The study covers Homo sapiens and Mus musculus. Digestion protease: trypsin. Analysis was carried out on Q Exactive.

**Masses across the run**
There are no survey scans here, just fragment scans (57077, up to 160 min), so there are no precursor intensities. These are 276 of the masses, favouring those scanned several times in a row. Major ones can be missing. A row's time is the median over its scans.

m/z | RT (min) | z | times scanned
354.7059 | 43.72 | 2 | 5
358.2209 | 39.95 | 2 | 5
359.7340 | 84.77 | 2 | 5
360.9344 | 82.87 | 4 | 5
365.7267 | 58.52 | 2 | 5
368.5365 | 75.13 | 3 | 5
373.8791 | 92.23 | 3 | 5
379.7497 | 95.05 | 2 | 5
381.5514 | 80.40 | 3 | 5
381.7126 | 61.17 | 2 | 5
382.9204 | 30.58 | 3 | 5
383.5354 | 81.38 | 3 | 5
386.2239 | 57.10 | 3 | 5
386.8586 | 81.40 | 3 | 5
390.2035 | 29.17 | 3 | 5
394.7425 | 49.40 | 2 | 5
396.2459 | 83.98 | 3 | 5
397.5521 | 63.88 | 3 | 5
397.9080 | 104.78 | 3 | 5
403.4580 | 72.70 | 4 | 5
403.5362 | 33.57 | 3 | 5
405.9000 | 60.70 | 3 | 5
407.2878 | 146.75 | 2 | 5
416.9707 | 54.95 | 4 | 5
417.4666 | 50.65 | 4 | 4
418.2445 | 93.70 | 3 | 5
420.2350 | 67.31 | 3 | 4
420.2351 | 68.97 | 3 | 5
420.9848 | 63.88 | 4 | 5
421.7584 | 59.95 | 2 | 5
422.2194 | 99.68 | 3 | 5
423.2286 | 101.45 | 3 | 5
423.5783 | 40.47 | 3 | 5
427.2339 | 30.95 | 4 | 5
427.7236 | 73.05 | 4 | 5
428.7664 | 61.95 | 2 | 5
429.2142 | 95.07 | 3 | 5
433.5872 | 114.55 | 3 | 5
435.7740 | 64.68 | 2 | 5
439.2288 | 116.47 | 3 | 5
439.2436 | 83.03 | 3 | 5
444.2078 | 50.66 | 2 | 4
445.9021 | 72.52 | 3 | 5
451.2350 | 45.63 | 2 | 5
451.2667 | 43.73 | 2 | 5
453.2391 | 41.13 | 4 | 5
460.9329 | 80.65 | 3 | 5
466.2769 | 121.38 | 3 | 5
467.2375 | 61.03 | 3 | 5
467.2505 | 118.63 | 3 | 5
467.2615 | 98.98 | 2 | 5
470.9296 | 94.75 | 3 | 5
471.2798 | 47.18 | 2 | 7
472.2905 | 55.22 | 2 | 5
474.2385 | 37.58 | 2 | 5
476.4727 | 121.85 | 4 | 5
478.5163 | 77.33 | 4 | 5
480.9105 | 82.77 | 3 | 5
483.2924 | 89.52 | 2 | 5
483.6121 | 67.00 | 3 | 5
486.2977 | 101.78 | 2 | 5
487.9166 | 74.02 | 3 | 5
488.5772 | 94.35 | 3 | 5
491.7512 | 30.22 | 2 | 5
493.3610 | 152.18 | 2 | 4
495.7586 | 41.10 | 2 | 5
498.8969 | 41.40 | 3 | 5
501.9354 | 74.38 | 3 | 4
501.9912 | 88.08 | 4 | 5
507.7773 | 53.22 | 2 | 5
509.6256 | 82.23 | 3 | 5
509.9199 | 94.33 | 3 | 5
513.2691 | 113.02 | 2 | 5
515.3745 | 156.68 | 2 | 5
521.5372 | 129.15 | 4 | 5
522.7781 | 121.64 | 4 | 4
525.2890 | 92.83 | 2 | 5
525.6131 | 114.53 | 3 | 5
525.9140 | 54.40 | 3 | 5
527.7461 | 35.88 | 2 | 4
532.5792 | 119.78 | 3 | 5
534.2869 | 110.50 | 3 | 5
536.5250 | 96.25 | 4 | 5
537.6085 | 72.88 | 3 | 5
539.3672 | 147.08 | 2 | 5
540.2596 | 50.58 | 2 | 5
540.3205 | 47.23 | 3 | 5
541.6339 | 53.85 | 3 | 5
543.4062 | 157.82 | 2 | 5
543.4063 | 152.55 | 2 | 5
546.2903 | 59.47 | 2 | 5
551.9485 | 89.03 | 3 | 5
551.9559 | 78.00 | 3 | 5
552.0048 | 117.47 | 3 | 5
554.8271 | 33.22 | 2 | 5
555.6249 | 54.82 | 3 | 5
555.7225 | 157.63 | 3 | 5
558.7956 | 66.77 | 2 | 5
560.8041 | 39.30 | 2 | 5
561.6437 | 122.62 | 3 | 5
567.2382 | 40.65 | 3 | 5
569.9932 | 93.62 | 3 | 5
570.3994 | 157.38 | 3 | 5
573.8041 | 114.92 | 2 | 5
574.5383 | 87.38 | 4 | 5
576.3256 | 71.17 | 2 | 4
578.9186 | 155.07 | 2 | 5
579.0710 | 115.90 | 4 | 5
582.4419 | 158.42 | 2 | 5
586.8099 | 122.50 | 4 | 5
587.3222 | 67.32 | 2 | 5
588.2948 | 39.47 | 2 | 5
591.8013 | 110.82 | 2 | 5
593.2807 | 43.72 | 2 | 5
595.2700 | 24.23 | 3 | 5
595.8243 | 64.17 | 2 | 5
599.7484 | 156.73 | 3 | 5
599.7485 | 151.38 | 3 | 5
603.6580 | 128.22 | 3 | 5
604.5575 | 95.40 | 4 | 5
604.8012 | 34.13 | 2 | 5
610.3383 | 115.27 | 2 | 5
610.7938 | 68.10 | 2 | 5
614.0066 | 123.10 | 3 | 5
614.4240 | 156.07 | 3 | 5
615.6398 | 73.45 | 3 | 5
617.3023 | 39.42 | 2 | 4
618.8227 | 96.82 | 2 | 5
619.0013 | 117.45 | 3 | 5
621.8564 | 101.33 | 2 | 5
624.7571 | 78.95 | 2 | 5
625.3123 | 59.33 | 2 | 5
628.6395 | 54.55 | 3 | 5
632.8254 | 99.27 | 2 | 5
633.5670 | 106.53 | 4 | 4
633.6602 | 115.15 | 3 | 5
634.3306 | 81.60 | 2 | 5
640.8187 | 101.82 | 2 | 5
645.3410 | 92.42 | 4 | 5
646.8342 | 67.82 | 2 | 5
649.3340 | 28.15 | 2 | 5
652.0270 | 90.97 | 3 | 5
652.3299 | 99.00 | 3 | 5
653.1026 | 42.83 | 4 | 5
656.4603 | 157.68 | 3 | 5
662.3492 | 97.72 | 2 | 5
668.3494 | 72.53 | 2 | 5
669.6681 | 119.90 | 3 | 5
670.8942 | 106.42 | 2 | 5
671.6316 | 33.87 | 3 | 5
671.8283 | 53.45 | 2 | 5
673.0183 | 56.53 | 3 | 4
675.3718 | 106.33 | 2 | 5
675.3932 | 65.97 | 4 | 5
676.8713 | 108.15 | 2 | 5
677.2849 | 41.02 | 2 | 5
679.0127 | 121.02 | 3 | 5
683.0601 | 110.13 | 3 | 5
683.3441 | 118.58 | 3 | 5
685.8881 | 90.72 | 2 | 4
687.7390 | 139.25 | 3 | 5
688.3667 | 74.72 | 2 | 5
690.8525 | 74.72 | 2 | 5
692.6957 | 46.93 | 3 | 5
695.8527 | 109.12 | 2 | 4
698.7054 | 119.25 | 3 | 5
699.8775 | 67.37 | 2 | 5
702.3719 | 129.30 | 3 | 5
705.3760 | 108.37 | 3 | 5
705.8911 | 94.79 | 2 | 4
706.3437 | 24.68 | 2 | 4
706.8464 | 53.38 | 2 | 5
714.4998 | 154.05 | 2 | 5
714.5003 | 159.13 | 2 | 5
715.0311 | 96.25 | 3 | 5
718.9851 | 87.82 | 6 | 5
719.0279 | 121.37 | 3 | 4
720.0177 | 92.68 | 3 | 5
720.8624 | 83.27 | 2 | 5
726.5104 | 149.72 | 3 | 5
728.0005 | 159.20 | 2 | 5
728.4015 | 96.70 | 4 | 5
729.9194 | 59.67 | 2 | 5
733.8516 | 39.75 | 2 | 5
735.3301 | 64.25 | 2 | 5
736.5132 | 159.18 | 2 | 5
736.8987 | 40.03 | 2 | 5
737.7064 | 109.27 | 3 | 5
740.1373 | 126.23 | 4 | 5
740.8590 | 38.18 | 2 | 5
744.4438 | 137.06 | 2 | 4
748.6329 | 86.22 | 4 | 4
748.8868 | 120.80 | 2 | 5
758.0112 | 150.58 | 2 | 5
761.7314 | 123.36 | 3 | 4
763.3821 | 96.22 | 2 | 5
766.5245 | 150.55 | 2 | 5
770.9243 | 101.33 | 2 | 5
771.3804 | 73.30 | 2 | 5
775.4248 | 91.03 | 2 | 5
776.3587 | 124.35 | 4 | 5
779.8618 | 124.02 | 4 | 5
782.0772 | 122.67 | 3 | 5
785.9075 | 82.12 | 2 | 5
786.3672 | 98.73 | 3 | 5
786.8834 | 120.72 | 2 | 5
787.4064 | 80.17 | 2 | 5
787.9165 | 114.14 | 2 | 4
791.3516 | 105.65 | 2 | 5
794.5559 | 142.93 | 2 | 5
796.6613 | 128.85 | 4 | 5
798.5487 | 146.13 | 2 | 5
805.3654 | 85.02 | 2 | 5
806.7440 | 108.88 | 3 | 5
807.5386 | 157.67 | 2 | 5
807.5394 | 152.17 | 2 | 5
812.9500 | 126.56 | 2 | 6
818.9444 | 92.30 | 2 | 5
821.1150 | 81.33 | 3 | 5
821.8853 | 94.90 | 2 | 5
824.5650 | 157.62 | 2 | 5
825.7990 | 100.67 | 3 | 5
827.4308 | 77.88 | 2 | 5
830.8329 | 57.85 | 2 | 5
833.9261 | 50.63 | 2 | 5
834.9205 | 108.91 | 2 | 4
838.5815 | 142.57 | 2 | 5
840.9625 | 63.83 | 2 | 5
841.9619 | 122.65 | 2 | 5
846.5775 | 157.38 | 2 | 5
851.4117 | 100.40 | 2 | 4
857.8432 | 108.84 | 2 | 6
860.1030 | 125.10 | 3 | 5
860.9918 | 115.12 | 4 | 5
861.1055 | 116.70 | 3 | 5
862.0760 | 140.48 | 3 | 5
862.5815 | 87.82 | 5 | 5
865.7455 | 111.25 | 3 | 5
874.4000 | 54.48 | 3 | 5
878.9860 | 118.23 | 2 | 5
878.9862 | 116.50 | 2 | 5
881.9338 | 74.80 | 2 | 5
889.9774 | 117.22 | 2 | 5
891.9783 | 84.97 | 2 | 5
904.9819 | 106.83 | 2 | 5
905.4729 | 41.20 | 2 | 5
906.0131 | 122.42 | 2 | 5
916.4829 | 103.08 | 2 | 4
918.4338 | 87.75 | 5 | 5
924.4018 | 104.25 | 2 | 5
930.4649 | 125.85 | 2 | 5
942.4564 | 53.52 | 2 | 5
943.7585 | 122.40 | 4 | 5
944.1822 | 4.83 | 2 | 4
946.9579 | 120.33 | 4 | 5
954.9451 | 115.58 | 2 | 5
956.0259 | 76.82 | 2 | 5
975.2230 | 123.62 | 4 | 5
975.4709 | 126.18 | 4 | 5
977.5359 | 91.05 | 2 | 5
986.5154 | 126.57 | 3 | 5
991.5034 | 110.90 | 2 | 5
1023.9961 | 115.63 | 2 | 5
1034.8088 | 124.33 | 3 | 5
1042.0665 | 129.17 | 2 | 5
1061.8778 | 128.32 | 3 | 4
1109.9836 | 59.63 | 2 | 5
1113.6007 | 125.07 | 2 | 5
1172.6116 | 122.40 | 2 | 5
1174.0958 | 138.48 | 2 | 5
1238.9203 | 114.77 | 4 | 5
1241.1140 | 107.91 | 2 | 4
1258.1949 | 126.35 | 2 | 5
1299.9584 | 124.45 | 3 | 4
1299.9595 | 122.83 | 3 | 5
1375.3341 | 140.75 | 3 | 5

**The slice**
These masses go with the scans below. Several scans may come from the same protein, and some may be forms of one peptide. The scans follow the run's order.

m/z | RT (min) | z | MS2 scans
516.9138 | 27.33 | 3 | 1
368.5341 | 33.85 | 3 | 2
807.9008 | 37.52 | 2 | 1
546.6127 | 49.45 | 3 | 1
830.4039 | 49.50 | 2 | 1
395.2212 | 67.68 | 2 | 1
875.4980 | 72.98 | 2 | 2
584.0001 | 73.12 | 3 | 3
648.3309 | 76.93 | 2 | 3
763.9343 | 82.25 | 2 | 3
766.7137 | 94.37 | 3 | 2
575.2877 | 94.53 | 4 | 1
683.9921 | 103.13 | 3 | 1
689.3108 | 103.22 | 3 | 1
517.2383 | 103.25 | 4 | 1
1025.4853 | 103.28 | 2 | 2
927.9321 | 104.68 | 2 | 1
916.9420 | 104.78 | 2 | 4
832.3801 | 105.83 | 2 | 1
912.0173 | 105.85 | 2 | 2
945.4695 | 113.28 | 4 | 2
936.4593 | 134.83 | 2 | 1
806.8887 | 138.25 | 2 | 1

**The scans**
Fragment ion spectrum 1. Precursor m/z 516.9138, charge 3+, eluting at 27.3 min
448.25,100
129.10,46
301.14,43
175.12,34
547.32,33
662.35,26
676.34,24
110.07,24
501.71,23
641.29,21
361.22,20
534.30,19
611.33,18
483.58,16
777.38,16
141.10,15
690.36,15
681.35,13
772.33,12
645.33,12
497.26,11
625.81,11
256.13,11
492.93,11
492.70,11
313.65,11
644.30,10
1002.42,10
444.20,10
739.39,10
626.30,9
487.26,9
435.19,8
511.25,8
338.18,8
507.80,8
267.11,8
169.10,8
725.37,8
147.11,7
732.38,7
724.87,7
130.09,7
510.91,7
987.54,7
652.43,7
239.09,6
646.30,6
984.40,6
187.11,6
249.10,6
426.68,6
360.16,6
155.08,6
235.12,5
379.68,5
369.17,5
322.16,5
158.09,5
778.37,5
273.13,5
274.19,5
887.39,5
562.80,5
Fragment assignments: 175.12 y1; 274.19 y2; 361.22 y3; 448.25 y4; 547.32 y5; 662.35 y6; 777.38 y7; 646.30 y11^2+; 644.30 b5; 887.39 b7; 444.20 b7^2+; 1002.42 b8; 501.71 b8^2+; 158.09 y1-17; 313.65 b5-18^2+; 435.19 b7-18^2+; 984.40 b8-18; 492.70 b8-18^2+; 510.91 p-18^3+; 169.10 internal-VS-18; 187.11 internal-VS; 511.25 p-18^3+ M+1
Sequence: EKRDDQDDVSSVR
Posterior probability: 99%
Source protein: La-related protein 1B (LARP1B, Q659C4)

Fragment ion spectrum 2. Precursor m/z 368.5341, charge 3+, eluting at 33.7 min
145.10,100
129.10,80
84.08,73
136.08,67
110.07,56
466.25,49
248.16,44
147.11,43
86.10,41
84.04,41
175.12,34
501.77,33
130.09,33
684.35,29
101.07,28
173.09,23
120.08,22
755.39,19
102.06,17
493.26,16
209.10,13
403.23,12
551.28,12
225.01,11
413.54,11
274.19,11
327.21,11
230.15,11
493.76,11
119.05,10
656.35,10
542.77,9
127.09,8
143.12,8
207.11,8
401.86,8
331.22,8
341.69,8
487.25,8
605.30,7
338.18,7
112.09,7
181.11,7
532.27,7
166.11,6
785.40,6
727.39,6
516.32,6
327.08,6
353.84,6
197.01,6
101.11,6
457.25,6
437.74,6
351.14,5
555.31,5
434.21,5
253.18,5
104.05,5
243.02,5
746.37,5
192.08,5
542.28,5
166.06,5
Fragment assignments: 147.11 y1; 248.16 y2; 605.30 y5; 437.74 y7^2+; 466.25 y8^2+; 501.77 y9^2+; 173.09 b2; 727.39 b7; 129.10 y1-18; 130.09 y1-17; 230.15 y2-18; 457.25 y8-18^2+; 493.26 y9-17^2+; 145.10 a2; 327.21 internal-GLR; 84.04 imm E-18; 84.08 imm K-17; 86.10 imm L/I; 101.11 imm K; 102.06 imm E; 104.05 imm M; 112.09 imm R-17
Sequence: TAGLRPMETK
Posterior probability: 99%
Source protein: Glycylpeptide N-tetradecanoyltransferase 1 (NMT1, P30419)

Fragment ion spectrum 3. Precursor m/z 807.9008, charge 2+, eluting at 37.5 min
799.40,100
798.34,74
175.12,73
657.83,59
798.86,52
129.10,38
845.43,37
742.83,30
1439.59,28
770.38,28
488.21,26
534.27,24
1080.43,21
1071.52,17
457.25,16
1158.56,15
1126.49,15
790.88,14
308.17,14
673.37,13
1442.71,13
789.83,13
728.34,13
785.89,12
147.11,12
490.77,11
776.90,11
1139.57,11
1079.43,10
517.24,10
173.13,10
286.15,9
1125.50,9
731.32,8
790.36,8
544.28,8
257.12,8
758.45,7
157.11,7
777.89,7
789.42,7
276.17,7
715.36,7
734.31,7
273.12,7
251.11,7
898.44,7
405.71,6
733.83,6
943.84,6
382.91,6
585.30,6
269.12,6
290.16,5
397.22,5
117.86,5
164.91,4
Fragment assignments: 175.12 y1; 276.17 y2; 845.43 y7; 1071.52 y9; 1158.56 y10; 657.83 y11^2+; 457.25 b4; 544.28 b5; 770.38 b7; 157.11 y1-18; 799.40 p-17^2+; 517.24 internal-QTWT
Sequence: KGDRSPEPGQTWTR
Posterior probability: 99%
Source protein: Neuroblast differentiation-associated protein AHNAK (AHNAK, Q09666)

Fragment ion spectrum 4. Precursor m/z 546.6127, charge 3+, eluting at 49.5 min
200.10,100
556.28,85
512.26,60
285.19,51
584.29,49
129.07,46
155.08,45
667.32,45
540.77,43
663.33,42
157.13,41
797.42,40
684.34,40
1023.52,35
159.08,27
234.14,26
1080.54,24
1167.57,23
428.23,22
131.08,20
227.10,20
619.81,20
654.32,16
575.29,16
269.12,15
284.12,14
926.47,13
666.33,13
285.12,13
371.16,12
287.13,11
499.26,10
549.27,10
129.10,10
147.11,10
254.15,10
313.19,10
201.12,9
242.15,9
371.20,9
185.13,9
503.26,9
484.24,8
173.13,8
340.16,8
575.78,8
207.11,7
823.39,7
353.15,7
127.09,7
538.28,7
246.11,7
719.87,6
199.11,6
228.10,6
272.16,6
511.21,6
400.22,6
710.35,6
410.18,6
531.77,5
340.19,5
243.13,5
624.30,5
Fragment assignments: 147.11 y1; 234.14 y2; 371.20 y3; 428.23 y4; 499.26 y5; 556.28 y6; 684.34 y7; 797.42 y8; 926.47 y9; 1023.52 y10; 512.26 y10^2+; 1080.54 y11; 540.77 y11^2+; 1167.57 y12; 584.29 y12^2+; 619.81 y13^2+; 663.33 y14^2+; 719.87 y15^2+; 129.07 b2; 200.10 b3; 313.19 b4; 400.22 b5; 129.10 y1-18; 538.28 y6-18; 666.33 y7-18; 667.32 y7-17; 503.26 y10-18^2+; 531.77 y11-18^2+; 575.29 y12-18^2+; 575.78 y12-17^2+; 654.32 y14-18^2+; 823.39 b10-18; 285.19 a4; 127.09 internal-GP-28; 131.08 internal-SA-28; 155.08 internal-GP; 157.13 internal-AI-28; 159.08 internal-SA; 173.13 internal-IS-28; 185.13 internal-AI; 199.11 internal-PE-28; 201.12 internal-IS; 227.10 internal-PE; 228.10 internal-SAS-18; 242.15 internal-LQ; 243.13 internal-EL; 246.11 internal-SAS; 254.15 internal-AIS-18; 272.16 internal-AIS; 284.12 internal-GPE; 371.16 internal-SGPE
Sequence: AGAISASGPELQGAGHSK
Posterior probability: 99%
Source protein: Neuroblast differentiation-associated protein AHNAK (AHNAK, Q09666)

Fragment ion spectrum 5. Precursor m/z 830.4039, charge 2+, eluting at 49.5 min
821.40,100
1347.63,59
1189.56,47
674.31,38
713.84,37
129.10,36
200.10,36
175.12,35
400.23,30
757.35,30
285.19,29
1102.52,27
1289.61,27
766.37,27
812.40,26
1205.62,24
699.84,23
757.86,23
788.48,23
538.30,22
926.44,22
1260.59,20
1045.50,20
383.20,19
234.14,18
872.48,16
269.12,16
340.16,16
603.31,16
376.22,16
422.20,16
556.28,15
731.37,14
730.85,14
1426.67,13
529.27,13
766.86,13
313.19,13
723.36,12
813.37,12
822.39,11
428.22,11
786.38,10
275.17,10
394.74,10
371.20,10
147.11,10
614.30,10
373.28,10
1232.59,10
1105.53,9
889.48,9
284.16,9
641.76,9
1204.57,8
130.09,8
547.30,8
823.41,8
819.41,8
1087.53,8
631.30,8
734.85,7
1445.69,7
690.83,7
Compared with scan 4, this peptide measures about 21.98 Da heavier. Recurring here: that scan's b3, b4, y1, y2, y3, y4 and y6. Moved by the same mass, divided by the ion's charge: that scan's y10 to 1045.50, y11 to 1102.52, y12 to 1189.56, y14^2+ to 674.31, y15^2+ to 730.85.
Fragment assignments: 147.11 y1; 234.14 y2; 371.20 y3; 428.22 y4; 556.28 y6; 1045.50 y10; 1102.52 y11; 1189.56 y12; 1260.59 y13; 1347.63 y14; 674.31 y14^2+; 730.85 y15^2+; 766.37 y16^2+; 200.10 b3; 313.19 b4; 1232.59 b14; 1289.61 b15; 1426.67 b16; 713.84 b16^2+; 757.35 b17^2+; 129.10 y1-18; 130.09 y1-17; 757.86 y16-17^2+; 786.38 y17-17^2+; 285.19 a4; 821.40 p-18^2+
Sequence: AGAISASGPELQGAGHSK with a sodium ion in place of a proton (+21.982 Da); the site is not settled
Posterior probability: 90%
Source protein: Neuroblast differentiation-associated protein AHNAK (AHNAK, Q09666)

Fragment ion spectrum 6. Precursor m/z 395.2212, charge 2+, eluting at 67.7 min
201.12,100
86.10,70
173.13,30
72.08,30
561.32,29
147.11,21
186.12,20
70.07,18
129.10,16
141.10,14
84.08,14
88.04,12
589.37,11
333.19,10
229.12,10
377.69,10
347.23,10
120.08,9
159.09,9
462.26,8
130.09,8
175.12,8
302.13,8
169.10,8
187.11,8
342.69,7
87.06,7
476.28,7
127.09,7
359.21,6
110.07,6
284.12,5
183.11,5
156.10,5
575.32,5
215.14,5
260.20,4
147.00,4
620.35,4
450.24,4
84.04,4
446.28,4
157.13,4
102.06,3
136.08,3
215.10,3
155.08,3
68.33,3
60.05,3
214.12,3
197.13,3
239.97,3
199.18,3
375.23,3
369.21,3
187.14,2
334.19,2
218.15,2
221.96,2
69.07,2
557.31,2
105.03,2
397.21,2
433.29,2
Fragment assignments: 147.11 y1; 260.20 y2; 347.23 y3; 462.26 y4; 561.32 y5; 229.12 b2; 129.10 y1-18; 130.09 y1-17; 88.04 a1; 201.12 a2; 187.11 internal-VD-28; 215.10 internal-VD; 284.12 internal-VDS-18; 302.13 internal-VDS; 60.05 imm S; 72.08 imm V; 84.08 imm K-17; 86.10 imm L/I
Sequence: DIVDSIK
Posterior probability: 80%

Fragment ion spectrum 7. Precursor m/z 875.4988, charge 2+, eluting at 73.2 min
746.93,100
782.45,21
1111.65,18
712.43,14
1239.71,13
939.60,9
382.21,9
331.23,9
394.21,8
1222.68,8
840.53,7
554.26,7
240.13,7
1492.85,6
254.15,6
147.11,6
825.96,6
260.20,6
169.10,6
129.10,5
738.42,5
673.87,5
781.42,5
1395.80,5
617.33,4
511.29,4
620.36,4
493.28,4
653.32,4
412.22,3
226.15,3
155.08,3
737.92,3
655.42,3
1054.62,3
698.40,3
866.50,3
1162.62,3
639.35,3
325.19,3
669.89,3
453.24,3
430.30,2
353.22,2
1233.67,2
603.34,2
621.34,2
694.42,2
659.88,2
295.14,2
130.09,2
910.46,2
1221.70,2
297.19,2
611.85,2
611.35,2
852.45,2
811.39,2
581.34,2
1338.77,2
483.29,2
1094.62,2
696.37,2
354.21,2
Fragment assignments: 147.11 y1; 260.20 y2; 331.23 y3; 430.30 y4; 655.42 y6; 712.43 y7; 840.53 y8; 939.60 y9; 1054.62 y10; 1111.65 y11; 1239.71 y12; 620.36 y12^2+; 1338.77 y13; 669.89 y13^2+; 1395.80 y14; 698.40 y14^2+; 1492.85 y15; 746.93 y15^2+; 782.45 y16^2+; 825.96 y17^2+; 412.22 b5; 511.29 b6; 639.35 b7; 696.37 b8; 811.39 b9; 910.46 b10; 129.10 y1-18; 130.09 y1-17; 1094.62 y11-17; 1221.70 y12-18; 1222.68 y12-17; 611.35 y12-18^2+; 611.85 y12-17^2+; 737.92 y15-18^2+; 738.42 y15-17^2+; 169.10 b2-18; 240.13 b3-18; 394.21 b5-18; 493.28 b6-18; 621.34 b7-18; 483.29 a6; 866.50 p-18^2+; 155.08 internal-PG; 254.15 internal-PGV; 325.19 internal-PQV; 382.21 internal-PGVQ; 554.26 internal-PGVQGD
Sequence: VSAPGVQGDVKGPQVALK
Posterior probability: 99%
Source protein: Neuroblast differentiation-associated protein AHNAK (AHNAK, Q09666)

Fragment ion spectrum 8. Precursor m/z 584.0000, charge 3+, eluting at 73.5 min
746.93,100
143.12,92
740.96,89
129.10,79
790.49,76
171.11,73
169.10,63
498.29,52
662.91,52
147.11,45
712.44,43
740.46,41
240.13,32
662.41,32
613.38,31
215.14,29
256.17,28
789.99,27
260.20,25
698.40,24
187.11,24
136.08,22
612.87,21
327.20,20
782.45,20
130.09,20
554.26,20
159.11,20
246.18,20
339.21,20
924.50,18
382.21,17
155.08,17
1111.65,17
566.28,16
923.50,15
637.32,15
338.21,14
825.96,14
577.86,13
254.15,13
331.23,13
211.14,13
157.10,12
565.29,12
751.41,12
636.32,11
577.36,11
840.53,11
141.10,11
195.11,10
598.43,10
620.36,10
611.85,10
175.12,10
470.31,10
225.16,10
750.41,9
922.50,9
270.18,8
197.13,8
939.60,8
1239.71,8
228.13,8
The same neutral mass as scan 7, at another charge and at about the same time. Recurring here: that scan's y9, y11, y12, y12^2+, y14^2+, y15^2+, y16^2+ and y17^2+.
Fragment assignments: 147.11 y1; 260.20 y2; 331.23 y3; 712.44 y7; 840.53 y8; 939.60 y9; 470.31 y9^2+; 1111.65 y11; 1239.71 y12; 620.36 y12^2+; 698.40 y14^2+; 746.93 y15^2+; 498.29 y15^3+; 782.45 y16^2+; 825.96 y17^2+; 187.11 b2; 129.10 y1-18; 130.09 y1-17; 611.85 y12-17^2+; 169.10 b2-18; 240.13 b3-18; 159.11 a2; 254.15 internal-PGV; 382.21 internal-PGVQ; 554.26 internal-PGVQGD
Sequence: VSAPGVQGDVKGPQVALK
Posterior probability: 99%
Source protein: Neuroblast differentiation-associated protein AHNAK (AHNAK, Q09666)

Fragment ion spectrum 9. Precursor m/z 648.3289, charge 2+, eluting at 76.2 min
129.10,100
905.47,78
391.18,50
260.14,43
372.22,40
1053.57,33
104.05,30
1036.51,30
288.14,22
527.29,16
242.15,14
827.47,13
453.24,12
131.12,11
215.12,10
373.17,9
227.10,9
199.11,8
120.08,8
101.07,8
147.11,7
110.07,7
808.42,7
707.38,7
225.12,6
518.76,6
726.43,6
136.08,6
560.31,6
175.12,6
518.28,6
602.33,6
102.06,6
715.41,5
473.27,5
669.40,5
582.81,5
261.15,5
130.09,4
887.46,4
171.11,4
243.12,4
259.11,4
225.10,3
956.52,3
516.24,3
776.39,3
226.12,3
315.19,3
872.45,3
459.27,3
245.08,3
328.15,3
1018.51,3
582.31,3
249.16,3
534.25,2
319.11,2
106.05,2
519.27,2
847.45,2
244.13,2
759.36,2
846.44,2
Fragment assignments: 147.11 y1; 372.22 y4; 473.27 y5; 560.31 y6; 707.38 y7; 808.42 y8; 905.47 y9; 453.24 y9^2+; 1036.51 y10; 518.76 y10^2+; 582.81 y11^2+; 260.14 b2; 391.18 b3; 129.10 y1-18; 130.09 y1-17; 887.46 y9-18; 1018.51 y10-18; 243.12 b2-17; 373.17 b3-18; 171.11 internal-PT-28; 199.11 internal-PT; 226.12 internal-PGA; 534.25 internal-PTFST; 104.05 imm M; 120.08 imm F
Sequence: MKMPTFSTPGAK
Posterior probability: 99%
Source protein: Neuroblast differentiation-associated protein AHNAK (AHNAK, Q09666)

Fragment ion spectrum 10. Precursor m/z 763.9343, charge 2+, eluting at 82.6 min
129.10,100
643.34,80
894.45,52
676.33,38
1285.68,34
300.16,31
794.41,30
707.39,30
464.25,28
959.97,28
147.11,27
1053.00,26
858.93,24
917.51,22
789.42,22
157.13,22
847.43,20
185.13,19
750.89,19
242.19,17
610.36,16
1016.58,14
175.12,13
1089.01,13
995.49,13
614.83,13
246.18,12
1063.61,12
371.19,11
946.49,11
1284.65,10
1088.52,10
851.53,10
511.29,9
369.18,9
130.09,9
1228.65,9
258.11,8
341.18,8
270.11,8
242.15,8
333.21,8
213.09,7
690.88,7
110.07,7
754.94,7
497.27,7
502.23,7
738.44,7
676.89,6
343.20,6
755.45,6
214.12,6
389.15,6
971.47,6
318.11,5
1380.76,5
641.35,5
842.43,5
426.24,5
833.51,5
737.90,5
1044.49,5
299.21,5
Fragment assignments: 147.11 y1; 246.18 y2; 333.21 y3; 464.25 y4; 676.33 y6; 789.42 y7; 917.51 y8; 1016.58 y9; 1228.65 y11; 614.83 y11^2+; 1285.68 y12; 643.34 y12^2+; 707.39 y13^2+; 242.19 b2; 299.21 b3; 511.29 b5; 610.36 b6; 738.44 b7; 851.53 b8; 1063.61 b10; 641.35 b12^2+; 1380.76 b13; 690.88 b13^2+; 129.10 y1-18; 130.09 y1-17; 833.51 b8-18; 213.09 internal-PD; 270.11 internal-GPD; 343.20 internal-DVK; 369.18 internal-GPDV
Sequence: LKGPDVKLPDMSVK
Posterior probability: 99%
Source protein: Neuroblast differentiation-associated protein AHNAK (AHNAK, Q09666)

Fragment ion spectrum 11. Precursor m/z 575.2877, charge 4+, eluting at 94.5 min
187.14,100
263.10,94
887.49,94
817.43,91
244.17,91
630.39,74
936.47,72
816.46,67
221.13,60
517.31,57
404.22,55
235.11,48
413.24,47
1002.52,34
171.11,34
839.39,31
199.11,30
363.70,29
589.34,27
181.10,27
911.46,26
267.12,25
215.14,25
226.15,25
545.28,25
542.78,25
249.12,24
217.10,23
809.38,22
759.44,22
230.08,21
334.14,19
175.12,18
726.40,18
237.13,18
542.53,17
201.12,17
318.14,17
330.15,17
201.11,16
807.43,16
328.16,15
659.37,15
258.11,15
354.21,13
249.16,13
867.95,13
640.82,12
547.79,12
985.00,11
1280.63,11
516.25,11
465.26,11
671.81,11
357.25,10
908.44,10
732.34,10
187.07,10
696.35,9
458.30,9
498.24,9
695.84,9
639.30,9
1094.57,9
Fragment assignments: 244.17 y2; 357.25 y3; 458.30 y4; 589.34 y5; 726.40 y6; 363.70 y6^2+; 413.24 y7^2+; 1094.57 y10; 547.79 y10^2+; 1280.63 y12; 640.82 y12^2+; 817.43 y16^2+; 545.28 y16^3+; 867.95 y17^2+; 911.46 y18^2+; 985.00 y19^2+; 542.53 y21^4+; 330.15 b3; 226.15 y2-18; 404.22 y7-18^2+; 696.35 y13-17^2+; 201.11 a2; 354.21 internal-PGAK; 542.78 y21^4+ M+1
Sequence: MPTFSTPGAKGEGPDVHMTLPK
Posterior probability: 99%
Source protein: Neuroblast differentiation-associated protein AHNAK (AHNAK, Q09666)
Further peaks fit a co-eluting peptide: FDAGELITQR, charge 2, m/z 575.30; its peaks: 175.12 y1; 263.10 b2; 334.14 b3; 517.31 y4; 630.39 y5; 816.46 y7; 887.49 y8; 1002.52 y9

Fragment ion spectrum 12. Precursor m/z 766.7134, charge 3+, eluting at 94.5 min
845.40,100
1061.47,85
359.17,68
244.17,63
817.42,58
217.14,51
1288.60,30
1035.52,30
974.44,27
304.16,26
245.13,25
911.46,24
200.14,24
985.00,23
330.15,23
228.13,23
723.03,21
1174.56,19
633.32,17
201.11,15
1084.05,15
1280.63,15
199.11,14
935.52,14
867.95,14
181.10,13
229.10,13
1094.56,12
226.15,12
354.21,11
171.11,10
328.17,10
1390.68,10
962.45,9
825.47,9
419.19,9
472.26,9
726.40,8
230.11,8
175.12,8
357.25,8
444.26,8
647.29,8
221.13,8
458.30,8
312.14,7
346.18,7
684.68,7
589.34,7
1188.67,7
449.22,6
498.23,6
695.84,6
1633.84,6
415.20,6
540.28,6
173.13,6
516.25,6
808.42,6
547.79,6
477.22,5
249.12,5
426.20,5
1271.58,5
The same neutral mass as scan 11, in a different charge state and at about the same time. The peaks in common include scan 11's y6, y10, y10^2+, y12, y16^2+, y17^2+, y18^2+ and y19^2+.
Fragment assignments: 244.17 y2; 357.25 y3; 458.30 y4; 589.34 y5; 726.40 y6; 825.47 y7; 1094.56 y10; 547.79 y10^2+; 1280.63 y12; 1633.84 y16; 817.42 y16^2+; 867.95 y17^2+; 911.46 y18^2+; 985.00 y19^2+; 1035.52 y20^2+; 1084.05 y21^2+; 723.03 y21^3+; 229.10 b2; 330.15 b3; 477.22 b4; 226.15 y2-18; 808.42 y16-18^2+; 312.14 b3-18; 647.29 b6-18; 201.11 a2; 449.22 a4; 328.17 internal-PTF-18; 346.18 internal-PTF; 354.21 internal-PGAK; 540.28 internal-PGAKGE
Sequence: MPTFSTPGAKGEGPDVHMTLPK
Posterior probability: 99%
Source protein: Neuroblast differentiation-associated protein AHNAK (AHNAK, Q09666)

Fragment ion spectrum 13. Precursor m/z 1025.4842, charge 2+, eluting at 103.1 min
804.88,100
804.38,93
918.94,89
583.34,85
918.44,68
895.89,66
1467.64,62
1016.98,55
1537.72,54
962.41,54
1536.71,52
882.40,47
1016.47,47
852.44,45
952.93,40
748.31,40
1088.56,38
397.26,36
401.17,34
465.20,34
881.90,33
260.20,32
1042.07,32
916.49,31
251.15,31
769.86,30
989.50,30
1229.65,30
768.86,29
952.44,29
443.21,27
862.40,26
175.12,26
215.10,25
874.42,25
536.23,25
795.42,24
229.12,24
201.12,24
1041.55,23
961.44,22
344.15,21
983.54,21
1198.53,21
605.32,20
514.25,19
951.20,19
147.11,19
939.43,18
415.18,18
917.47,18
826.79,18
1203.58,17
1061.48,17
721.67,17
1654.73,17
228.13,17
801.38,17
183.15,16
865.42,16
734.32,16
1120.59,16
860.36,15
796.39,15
Fragment assignments: 147.11 y1; 260.20 y2; 397.26 y3; 583.34 y4; 795.42 y6; 852.44 y7; 989.50 y8; 1088.56 y9; 1203.58 y10; 1536.71 y13; 768.86 y13^2+; 804.38 y14^2+; 918.44 y16^2+; 215.10 b2; 443.21 b4; 514.25 b5; 748.31 b7; 962.41 b9; 1061.48 b10; 1198.53 b11; 1467.64 b14; 734.32 b14^2+; 895.89 b16^2+; 952.44 b17^2+; 201.12 internal-DI-28; 229.12 internal-DI; 251.15 internal-HL; 344.15 internal-DID; 415.18 internal-DIDA; 804.88 y14^2+ M+1; 918.94 y16^2+ M+1; 1537.72 y13 M+1
Sequence: VDIDAPDVDVHGPDWHLK + a sodium ion in place of a proton (+21.982 Da) (site open)
Posterior probability: 90%
Source protein: Neuroblast differentiation-associated protein AHNAK (AHNAK, Q09666)

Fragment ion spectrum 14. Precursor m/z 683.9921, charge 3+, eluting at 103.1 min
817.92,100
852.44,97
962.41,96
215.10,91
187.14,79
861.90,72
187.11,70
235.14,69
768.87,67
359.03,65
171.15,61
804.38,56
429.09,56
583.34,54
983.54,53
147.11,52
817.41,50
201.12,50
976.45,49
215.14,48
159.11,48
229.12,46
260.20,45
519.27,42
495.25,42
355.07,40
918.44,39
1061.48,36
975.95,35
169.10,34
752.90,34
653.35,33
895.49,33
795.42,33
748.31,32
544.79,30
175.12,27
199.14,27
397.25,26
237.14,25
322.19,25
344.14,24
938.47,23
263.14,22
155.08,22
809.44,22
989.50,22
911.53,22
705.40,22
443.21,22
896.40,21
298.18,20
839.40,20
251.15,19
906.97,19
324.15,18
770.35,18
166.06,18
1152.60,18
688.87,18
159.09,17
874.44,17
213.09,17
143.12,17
Same neutral mass as scan 13, in a different charge state and at about the same time. Recurring here: that scan's y3, y4, y6, y7, y8, y13^2+, y14^2+ and y16^2+.
Fragment assignments: 147.11 y1; 260.20 y2; 397.25 y3; 583.34 y4; 795.42 y6; 852.44 y7; 989.50 y8; 495.25 y8^2+; 544.79 y9^2+; 768.87 y13^2+; 804.38 y14^2+; 861.90 y15^2+; 918.44 y16^2+; 975.95 y17^2+; 215.10 b2; 443.21 b4; 748.31 b7; 962.41 b9; 1061.48 b10; 187.11 a2; 155.08 internal-GP; 169.10 internal-AP; 201.12 internal-DI-28; 213.09 internal-PD; 229.12 internal-DI; 237.14 internal-VH; 251.15 internal-HL; 324.15 internal-WH; 344.14 internal-DID; 159.09 imm W; 976.45 y17^2+ M+1
Sequence: VDIDAPDVDVHGPDWHLK + a sodium ion in place of a proton (+21.982 Da) (site open)
Posterior probability: 90%
Source protein: Neuroblast differentiation-associated protein AHNAK (AHNAK, Q09666)

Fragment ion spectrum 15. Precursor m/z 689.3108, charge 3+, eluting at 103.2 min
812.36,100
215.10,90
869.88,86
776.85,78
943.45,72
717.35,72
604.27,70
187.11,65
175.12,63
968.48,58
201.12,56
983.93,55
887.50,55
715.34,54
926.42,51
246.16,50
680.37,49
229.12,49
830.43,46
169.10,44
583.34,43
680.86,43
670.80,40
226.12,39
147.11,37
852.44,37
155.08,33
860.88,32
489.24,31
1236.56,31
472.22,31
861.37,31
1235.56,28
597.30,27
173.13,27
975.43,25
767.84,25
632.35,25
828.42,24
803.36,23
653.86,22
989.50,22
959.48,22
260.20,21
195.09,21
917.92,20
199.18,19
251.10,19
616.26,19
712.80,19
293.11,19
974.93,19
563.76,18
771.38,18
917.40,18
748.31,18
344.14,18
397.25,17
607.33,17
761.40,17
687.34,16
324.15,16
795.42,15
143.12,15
Compared with scan 14, the neutral mass is about 15.96 Da heavier. Shared peaks include scan 14's b2, y1, y2, y3, y4, y6 and y8. Shifted by that mass, divided by the ion's charge: scan 14's y13^2+ to 776.85, y14^2+ to 812.36, y15^2+ to 869.88, y16^2+ to 926.42, y17^2+ to 983.93.
Fragment assignments: 147.11 y1; 260.20 y2; 397.25 y3; 583.34 y4; 795.42 y6; 989.50 y8; 670.80 y11^2+; 776.85 y13^2+; 812.36 y14^2+; 869.88 y15^2+; 926.42 y16^2+; 983.93 y17^2+; 215.10 b2; 767.84 y13-18^2+; 803.36 y14-18^2+; 860.88 y15-18^2+; 861.37 y15-17^2+; 974.93 y17-18^2+; 975.43 y17-17^2+; 187.11 a2; 155.08 internal-GP; 169.10 internal-AP; 195.09 internal-HG; 201.12 internal-DI-28; 229.12 internal-DI; 324.15 internal-WH; 344.14 internal-DID
Sequence: VDIDAPDVDVHGPDWHLK with a calcium ion in place of two protons (+37.947 Da); the site is not settled
Posterior probability: 90%
Source protein: Neuroblast differentiation-associated protein AHNAK (AHNAK, Q09666)

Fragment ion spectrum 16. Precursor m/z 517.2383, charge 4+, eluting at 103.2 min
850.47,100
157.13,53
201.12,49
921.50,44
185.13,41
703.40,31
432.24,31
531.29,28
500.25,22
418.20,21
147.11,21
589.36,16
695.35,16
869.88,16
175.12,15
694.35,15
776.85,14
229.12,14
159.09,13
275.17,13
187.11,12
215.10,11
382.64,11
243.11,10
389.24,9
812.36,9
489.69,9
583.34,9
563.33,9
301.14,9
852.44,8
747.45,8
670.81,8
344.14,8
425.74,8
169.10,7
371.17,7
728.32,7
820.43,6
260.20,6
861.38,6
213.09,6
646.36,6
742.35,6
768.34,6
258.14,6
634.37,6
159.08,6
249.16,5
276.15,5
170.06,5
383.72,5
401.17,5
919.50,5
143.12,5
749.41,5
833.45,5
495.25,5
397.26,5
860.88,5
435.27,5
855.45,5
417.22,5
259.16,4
Same neutral mass as scan 15, in a different charge state and at about the same time. Shared peaks include scan 15's y1, y2, y3, y4, y11^2+, y13^2+, y14^2+ and y15^2+.
Fragment assignments: 147.11 y1; 260.20 y2; 397.26 y3; 583.34 y4; 852.44 y7; 495.25 y8^2+; 670.81 y11^2+; 728.32 y12^2+; 776.85 y13^2+; 812.36 y14^2+; 869.88 y15^2+; 215.10 b2; 418.20 y7-17^2+; 768.34 y13-17^2+; 860.88 y15-18^2+; 187.11 a2; 344.14 internal-DID; 159.09 imm W; 861.38 y15-18^2+ M+1
Sequence: VDIDAPDVDVHGPDWHLK and a calcium ion in place of two protons (+37.947 Da), position not fixed by the fragments
Posterior probability: 90%
Source protein: Neuroblast differentiation-associated protein AHNAK (AHNAK, Q09666)

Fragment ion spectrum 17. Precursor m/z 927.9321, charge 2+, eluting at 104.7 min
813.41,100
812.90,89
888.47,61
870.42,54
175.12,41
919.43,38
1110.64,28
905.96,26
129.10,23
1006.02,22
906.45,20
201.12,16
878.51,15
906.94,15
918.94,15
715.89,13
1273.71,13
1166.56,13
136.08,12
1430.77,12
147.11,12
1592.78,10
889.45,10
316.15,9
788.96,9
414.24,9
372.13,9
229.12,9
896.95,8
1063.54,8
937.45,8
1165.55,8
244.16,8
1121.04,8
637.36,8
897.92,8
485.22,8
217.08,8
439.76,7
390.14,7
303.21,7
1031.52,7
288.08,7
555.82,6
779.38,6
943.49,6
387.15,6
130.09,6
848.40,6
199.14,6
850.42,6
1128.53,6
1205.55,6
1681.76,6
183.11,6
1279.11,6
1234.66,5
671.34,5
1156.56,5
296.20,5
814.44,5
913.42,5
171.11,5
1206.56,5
Fragment assignments: 175.12 y1; 414.24 y4; 943.49 y9; 812.90 y15^2+; 870.42 y16^2+; 288.08 b3; 387.15 b4; 1205.55 y11-17; 813.41 y15^2+ M+1
Sequence: DDGVFVQEVTQNSPAAR with a sodium ion in place of a proton (+21.982 Da); the site is not settled
Posterior probability: 35%
Source protein: Neuroblast differentiation-associated protein AHNAK (AHNAK, Q09666), if the peptide is right

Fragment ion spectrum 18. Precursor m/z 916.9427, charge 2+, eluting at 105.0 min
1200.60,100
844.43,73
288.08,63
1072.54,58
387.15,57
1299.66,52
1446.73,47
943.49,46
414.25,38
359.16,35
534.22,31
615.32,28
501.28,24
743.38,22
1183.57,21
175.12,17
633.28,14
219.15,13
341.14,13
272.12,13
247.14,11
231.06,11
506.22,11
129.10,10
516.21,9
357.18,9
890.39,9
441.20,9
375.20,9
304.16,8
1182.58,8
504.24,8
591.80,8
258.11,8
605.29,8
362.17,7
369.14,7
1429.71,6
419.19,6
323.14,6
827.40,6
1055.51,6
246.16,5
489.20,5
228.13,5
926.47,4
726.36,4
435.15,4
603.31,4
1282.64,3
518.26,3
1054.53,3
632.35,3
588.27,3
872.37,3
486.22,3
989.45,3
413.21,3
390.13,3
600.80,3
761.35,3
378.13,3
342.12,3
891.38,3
Fragment assignments: 175.12 y1; 246.16 y2; 414.25 y4; 501.28 y5; 615.32 y6; 743.38 y7; 844.43 y8; 943.49 y9; 1072.54 y10; 1200.60 y11; 600.80 y11^2+; 1299.66 y12; 1446.73 y13; 231.06 b2; 288.08 b3; 387.15 b4; 534.22 b5; 633.28 b6; 761.35 b7; 890.39 b8; 989.45 b9; 726.36 y7-17; 827.40 y8-17; 926.47 y9-17; 1054.53 y10-18; 1055.51 y10-17; 1182.58 y11-18; 1183.57 y11-17; 591.80 y11-18^2+; 1282.64 y12-17; 1429.71 y13-17; 369.14 b4-18; 516.21 b5-18; 872.37 b8-18; 359.16 a4; 506.22 a5; 605.29 a6; 219.15 internal-VF-28; 228.13 internal-VQ; 247.14 internal-VF; 258.11 internal-QE; 272.12 internal-DGV; 304.16 internal-GVF; 357.18 internal-VQE; 375.20 internal-FVQ; 419.19 internal-DGVF; 504.24 internal-FVQE
Sequence: DDGVFVQEVTQNSPAAR
Posterior probability: 99%
Source protein: Neuroblast differentiation-associated protein AHNAK (AHNAK, Q09666)

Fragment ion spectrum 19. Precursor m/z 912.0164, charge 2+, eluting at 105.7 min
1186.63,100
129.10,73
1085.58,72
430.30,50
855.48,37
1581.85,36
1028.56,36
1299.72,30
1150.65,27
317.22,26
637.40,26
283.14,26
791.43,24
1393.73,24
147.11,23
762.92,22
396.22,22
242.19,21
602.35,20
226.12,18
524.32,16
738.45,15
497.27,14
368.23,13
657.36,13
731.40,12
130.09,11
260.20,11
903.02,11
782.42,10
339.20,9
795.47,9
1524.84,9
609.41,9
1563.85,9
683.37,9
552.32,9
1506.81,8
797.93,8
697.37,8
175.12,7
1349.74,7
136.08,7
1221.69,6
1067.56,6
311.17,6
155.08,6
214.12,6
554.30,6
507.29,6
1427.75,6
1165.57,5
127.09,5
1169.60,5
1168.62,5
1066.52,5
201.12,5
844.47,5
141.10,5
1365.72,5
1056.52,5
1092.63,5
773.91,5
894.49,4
Fragment assignments: 147.11 y1; 260.20 y2; 317.22 y3; 430.30 y4; 602.35 y6; 731.40 y7; 844.47 y8; 1028.56 y10; 1085.58 y11; 1186.63 y12; 1299.72 y13; 1524.84 y15; 762.92 y15^2+; 1581.85 y16; 791.43 y16^2+; 855.48 y17^2+; 242.19 b2; 524.32 b5; 637.40 b6; 738.45 b7; 795.47 b8; 1092.63 b11; 1221.69 b12; 1393.73 b14; 697.37 b14^2+; 1506.81 b15; 1563.85 b16; 782.42 b16^2+; 129.10 y1-18; 130.09 y1-17; 1168.62 y12-18; 1169.60 y12-17; 507.29 b5-17; 773.91 b16-17^2+; 609.41 a6; 127.09 internal-GP-28; 155.08 internal-GP; 201.12 internal-SL; 226.12 internal-PQ; 283.14 internal-GPQ; 339.20 internal-PQI; 396.22 internal-GPQI; 497.27 internal-PQITG
Sequence: LKGPQITGPSLEGDLGLK
Posterior probability: 99%
Source protein: Neuroblast differentiation-associated protein AHNAK (AHNAK, Q09666)

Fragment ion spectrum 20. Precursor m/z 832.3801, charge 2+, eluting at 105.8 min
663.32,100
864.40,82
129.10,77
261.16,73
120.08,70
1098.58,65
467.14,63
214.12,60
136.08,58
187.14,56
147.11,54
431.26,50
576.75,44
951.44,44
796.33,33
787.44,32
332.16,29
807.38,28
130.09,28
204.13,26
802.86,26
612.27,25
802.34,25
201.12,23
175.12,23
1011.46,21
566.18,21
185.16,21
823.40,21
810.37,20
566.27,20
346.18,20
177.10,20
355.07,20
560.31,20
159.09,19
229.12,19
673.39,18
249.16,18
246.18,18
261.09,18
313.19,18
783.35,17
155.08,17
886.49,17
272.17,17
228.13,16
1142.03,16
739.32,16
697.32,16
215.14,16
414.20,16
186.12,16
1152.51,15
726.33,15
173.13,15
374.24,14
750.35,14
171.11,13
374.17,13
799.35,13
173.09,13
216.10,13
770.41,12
Fragment assignments: 147.11 y1; 204.13 y2; 261.16 y3; 374.24 y4; 431.26 y5; 560.31 y6; 673.39 y7; 886.49 y9; 1098.58 y11; 214.12 b2; 313.19 b3; 566.18 b5; 129.10 y1-18; 130.09 y1-17; 770.41 y8-17; 186.12 a2; 228.13 internal-GLG; 414.20 internal-NLEG
Sequence: VNVEAPDVNLEGLGGK with an iron(III) ion in place of three protons (+52.911 Da); the site is not settled
Posterior probability: 90%
Source protein: Neuroblast differentiation-associated protein AHNAK (AHNAK, Q09666)

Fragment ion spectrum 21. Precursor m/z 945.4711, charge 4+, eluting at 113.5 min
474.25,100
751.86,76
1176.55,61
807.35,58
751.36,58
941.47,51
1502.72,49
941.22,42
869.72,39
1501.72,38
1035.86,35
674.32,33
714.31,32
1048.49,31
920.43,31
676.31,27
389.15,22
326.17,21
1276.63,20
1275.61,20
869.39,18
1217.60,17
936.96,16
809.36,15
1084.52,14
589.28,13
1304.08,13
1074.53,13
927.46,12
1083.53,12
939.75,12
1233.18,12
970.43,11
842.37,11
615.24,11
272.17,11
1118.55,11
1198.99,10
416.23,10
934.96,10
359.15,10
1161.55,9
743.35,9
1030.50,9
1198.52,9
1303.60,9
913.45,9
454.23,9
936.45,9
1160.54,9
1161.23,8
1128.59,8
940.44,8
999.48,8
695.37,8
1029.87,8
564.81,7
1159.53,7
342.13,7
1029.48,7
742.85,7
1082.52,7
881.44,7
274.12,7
Fragment assignments: no ion series assigned
Sequence: not identified

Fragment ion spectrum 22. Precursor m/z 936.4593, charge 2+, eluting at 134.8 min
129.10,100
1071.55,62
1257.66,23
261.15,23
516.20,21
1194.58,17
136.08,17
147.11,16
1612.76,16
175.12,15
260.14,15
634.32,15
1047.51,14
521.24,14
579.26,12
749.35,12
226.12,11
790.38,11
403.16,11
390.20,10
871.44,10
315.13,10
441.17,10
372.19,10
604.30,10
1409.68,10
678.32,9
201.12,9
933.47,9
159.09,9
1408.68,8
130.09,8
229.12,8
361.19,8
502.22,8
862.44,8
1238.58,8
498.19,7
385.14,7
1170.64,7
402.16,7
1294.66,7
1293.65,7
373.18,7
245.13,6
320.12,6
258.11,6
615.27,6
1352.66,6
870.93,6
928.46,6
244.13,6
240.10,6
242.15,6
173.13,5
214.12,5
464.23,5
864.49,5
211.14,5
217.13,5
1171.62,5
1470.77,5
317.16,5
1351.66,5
Fragment assignments: 147.11 y1; 261.15 y2; 390.20 y3; 521.24 y4; 634.32 y5; 749.35 y6; 862.44 y7; 933.47 y8; 1047.51 y9; 1194.58 y10; 1293.65 y11; 1408.68 y12; 1612.76 y14; 870.93 y15^2+; 260.14 b2; 317.16 b3; 464.23 b4; 579.26 b5; 678.32 b6; 1238.58 b11; 1351.66 b12; 129.10 y1-18; 130.09 y1-17; 244.13 y2-17; 372.19 y3-18; 320.12 internal-GFD; 361.19 internal-VFN; 871.44 y15^2+ M+1; 1294.66 y11 M+1; 1352.66 b12 M+1; 1409.68 y12 M+1
Sequence: MKGFDVFNALDLMENK
Posterior probability: 99%
Source protein: Glycylpeptide N-tetradecanoyltransferase 1 (NMT1, P30419)

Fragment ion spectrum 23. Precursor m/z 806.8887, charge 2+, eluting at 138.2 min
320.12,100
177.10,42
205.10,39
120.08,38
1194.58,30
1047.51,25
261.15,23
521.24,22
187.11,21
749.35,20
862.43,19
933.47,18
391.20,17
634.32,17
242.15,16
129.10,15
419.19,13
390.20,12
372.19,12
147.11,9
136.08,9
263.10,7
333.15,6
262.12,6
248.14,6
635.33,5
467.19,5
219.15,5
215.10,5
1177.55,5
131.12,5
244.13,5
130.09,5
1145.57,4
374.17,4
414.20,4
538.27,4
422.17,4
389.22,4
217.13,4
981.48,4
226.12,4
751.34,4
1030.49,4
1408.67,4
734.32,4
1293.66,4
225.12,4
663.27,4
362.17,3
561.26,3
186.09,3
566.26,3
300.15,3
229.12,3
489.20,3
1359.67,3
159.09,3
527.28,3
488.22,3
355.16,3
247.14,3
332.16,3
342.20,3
Compared with scan 22, this peptide measures about 259.14 Da lighter. Shared peaks include that scan's y5, y6, y7, y8, y9, y10, y11 and y12. Moved by the same mass: scan 22's b4 to 205.10 (b2 here), b5 to 320.12 (b3 here), b6 to 419.19 (b4 here).
Fragment assignments: 147.11 y1; 261.15 y2; 390.20 y3; 521.24 y4; 634.32 y5; 749.35 y6; 862.43 y7; 933.47 y8; 1047.51 y9; 1194.58 y10; 1293.66 y11; 1408.67 y12; 205.10 b2; 320.12 b3; 419.19 b4; 566.26 b5; 751.34 b7; 129.10 y1-18; 130.09 y1-17; 244.13 y2-17; 372.19 y3-18; 1030.49 y9-17; 1177.55 y10-17; 663.27 b6-17; 734.32 b7-17; 177.10 a2; 391.20 a4; 538.27 a5; 186.09 internal-NA; 187.11 internal-DV-28; 215.10 internal-DV; 219.15 internal-VF-28; 229.12 internal-LD; 247.14 internal-VF; 262.12 internal-FN; 263.10 internal-FD; 300.15 internal-ALD; 333.15 internal-FNA; 342.20 internal-LDL; 362.17 internal-FDV; 374.17 internal-LME; 414.20 internal-NALD; 488.22 internal-LMEN; 489.20 internal-DLME; 120.08 imm F
Sequence: GFDVFNALDLMENK
Posterior probability: 99%
Source protein: Glycylpeptide N-tetradecanoyltransferase 1 (NMT1, P30419) (or a close relative)

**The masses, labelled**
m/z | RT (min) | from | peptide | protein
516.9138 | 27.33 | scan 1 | EKRDDQDDVSSVR | LARP1B
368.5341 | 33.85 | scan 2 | TAGLRPMETK | NMT1
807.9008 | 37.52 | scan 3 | KGDRSPEPGQTWTR | AHNAK
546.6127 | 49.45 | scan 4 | AGAISASGPELQGAGHSK | AHNAK
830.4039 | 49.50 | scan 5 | AGAISASGPELQGAGHSK, carrying a sodium ion in place of a proton (+21.982 Da) at an undetermined site | AHNAK
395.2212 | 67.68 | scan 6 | DIVDSIK (uncertain) | -
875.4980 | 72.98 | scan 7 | VSAPGVQGDVKGPQVALK | AHNAK
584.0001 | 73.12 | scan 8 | VSAPGVQGDVKGPQVALK | AHNAK
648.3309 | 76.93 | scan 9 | MKMPTFSTPGAK | AHNAK
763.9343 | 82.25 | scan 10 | LKGPDVKLPDMSVK | AHNAK
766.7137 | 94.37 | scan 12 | MPTFSTPGAKGEGPDVHMTLPK | AHNAK
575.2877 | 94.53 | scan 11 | MPTFSTPGAKGEGPDVHMTLPK | AHNAK
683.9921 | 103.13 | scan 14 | VDIDAPDVDVHGPDWHLK, carrying a sodium ion in place of a proton (+21.982 Da) at an undetermined site | AHNAK
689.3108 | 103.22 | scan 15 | VDIDAPDVDVHGPDWHLK and a calcium ion in place of two protons (+37.947 Da), position not fixed by the fragments | AHNAK
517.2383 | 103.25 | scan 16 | VDIDAPDVDVHGPDWHLK and a calcium ion in place of two protons (+37.947 Da), position not fixed by the fragments | AHNAK
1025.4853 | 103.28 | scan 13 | VDIDAPDVDVHGPDWHLK, carrying a sodium ion in place of a proton (+21.982 Da) at an undetermined site | AHNAK
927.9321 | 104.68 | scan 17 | DDGVFVQEVTQNSPAAR plus a sodium ion in place of a proton (+21.982 Da), site not determined (only a guess) | AHNAK, if the peptide is right
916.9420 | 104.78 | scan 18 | DDGVFVQEVTQNSPAAR | AHNAK
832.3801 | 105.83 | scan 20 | VNVEAPDVNLEGLGGK plus an iron(III) ion in place of three protons (+52.911 Da), site not determined | AHNAK
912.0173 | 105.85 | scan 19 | LKGPQITGPSLEGDLGLK | AHNAK
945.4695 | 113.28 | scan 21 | unassigned | -
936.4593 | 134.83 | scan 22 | MKGFDVFNALDLMENK | NMT1
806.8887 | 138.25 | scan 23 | GFDVFNALDLMENK | NMT1 (or a close relative)

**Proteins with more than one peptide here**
- Scans 2, 22 and 23: 3 peptides of Glycylpeptide N-tetradecanoyltransferase 1 (NMT1, P30419). These scans cover residues 335-344 and 444-459 of its 496 residues. 1 of the peptides could also come from a close relative.
- Scans 3, 4, 5, 7, 8, 9, 10, 11, 12, 13, 14, 15, 16, 18, 19 and 20: 10 peptides of Neuroblast differentiation-associated protein AHNAK (AHNAK, Q09666). These scans cover residues 29-45, 89-102, 226-243, 370-387, 520-537, 631-654, 664-693 and 731-748 of its 5890 residues. Scan 17 may belong here too.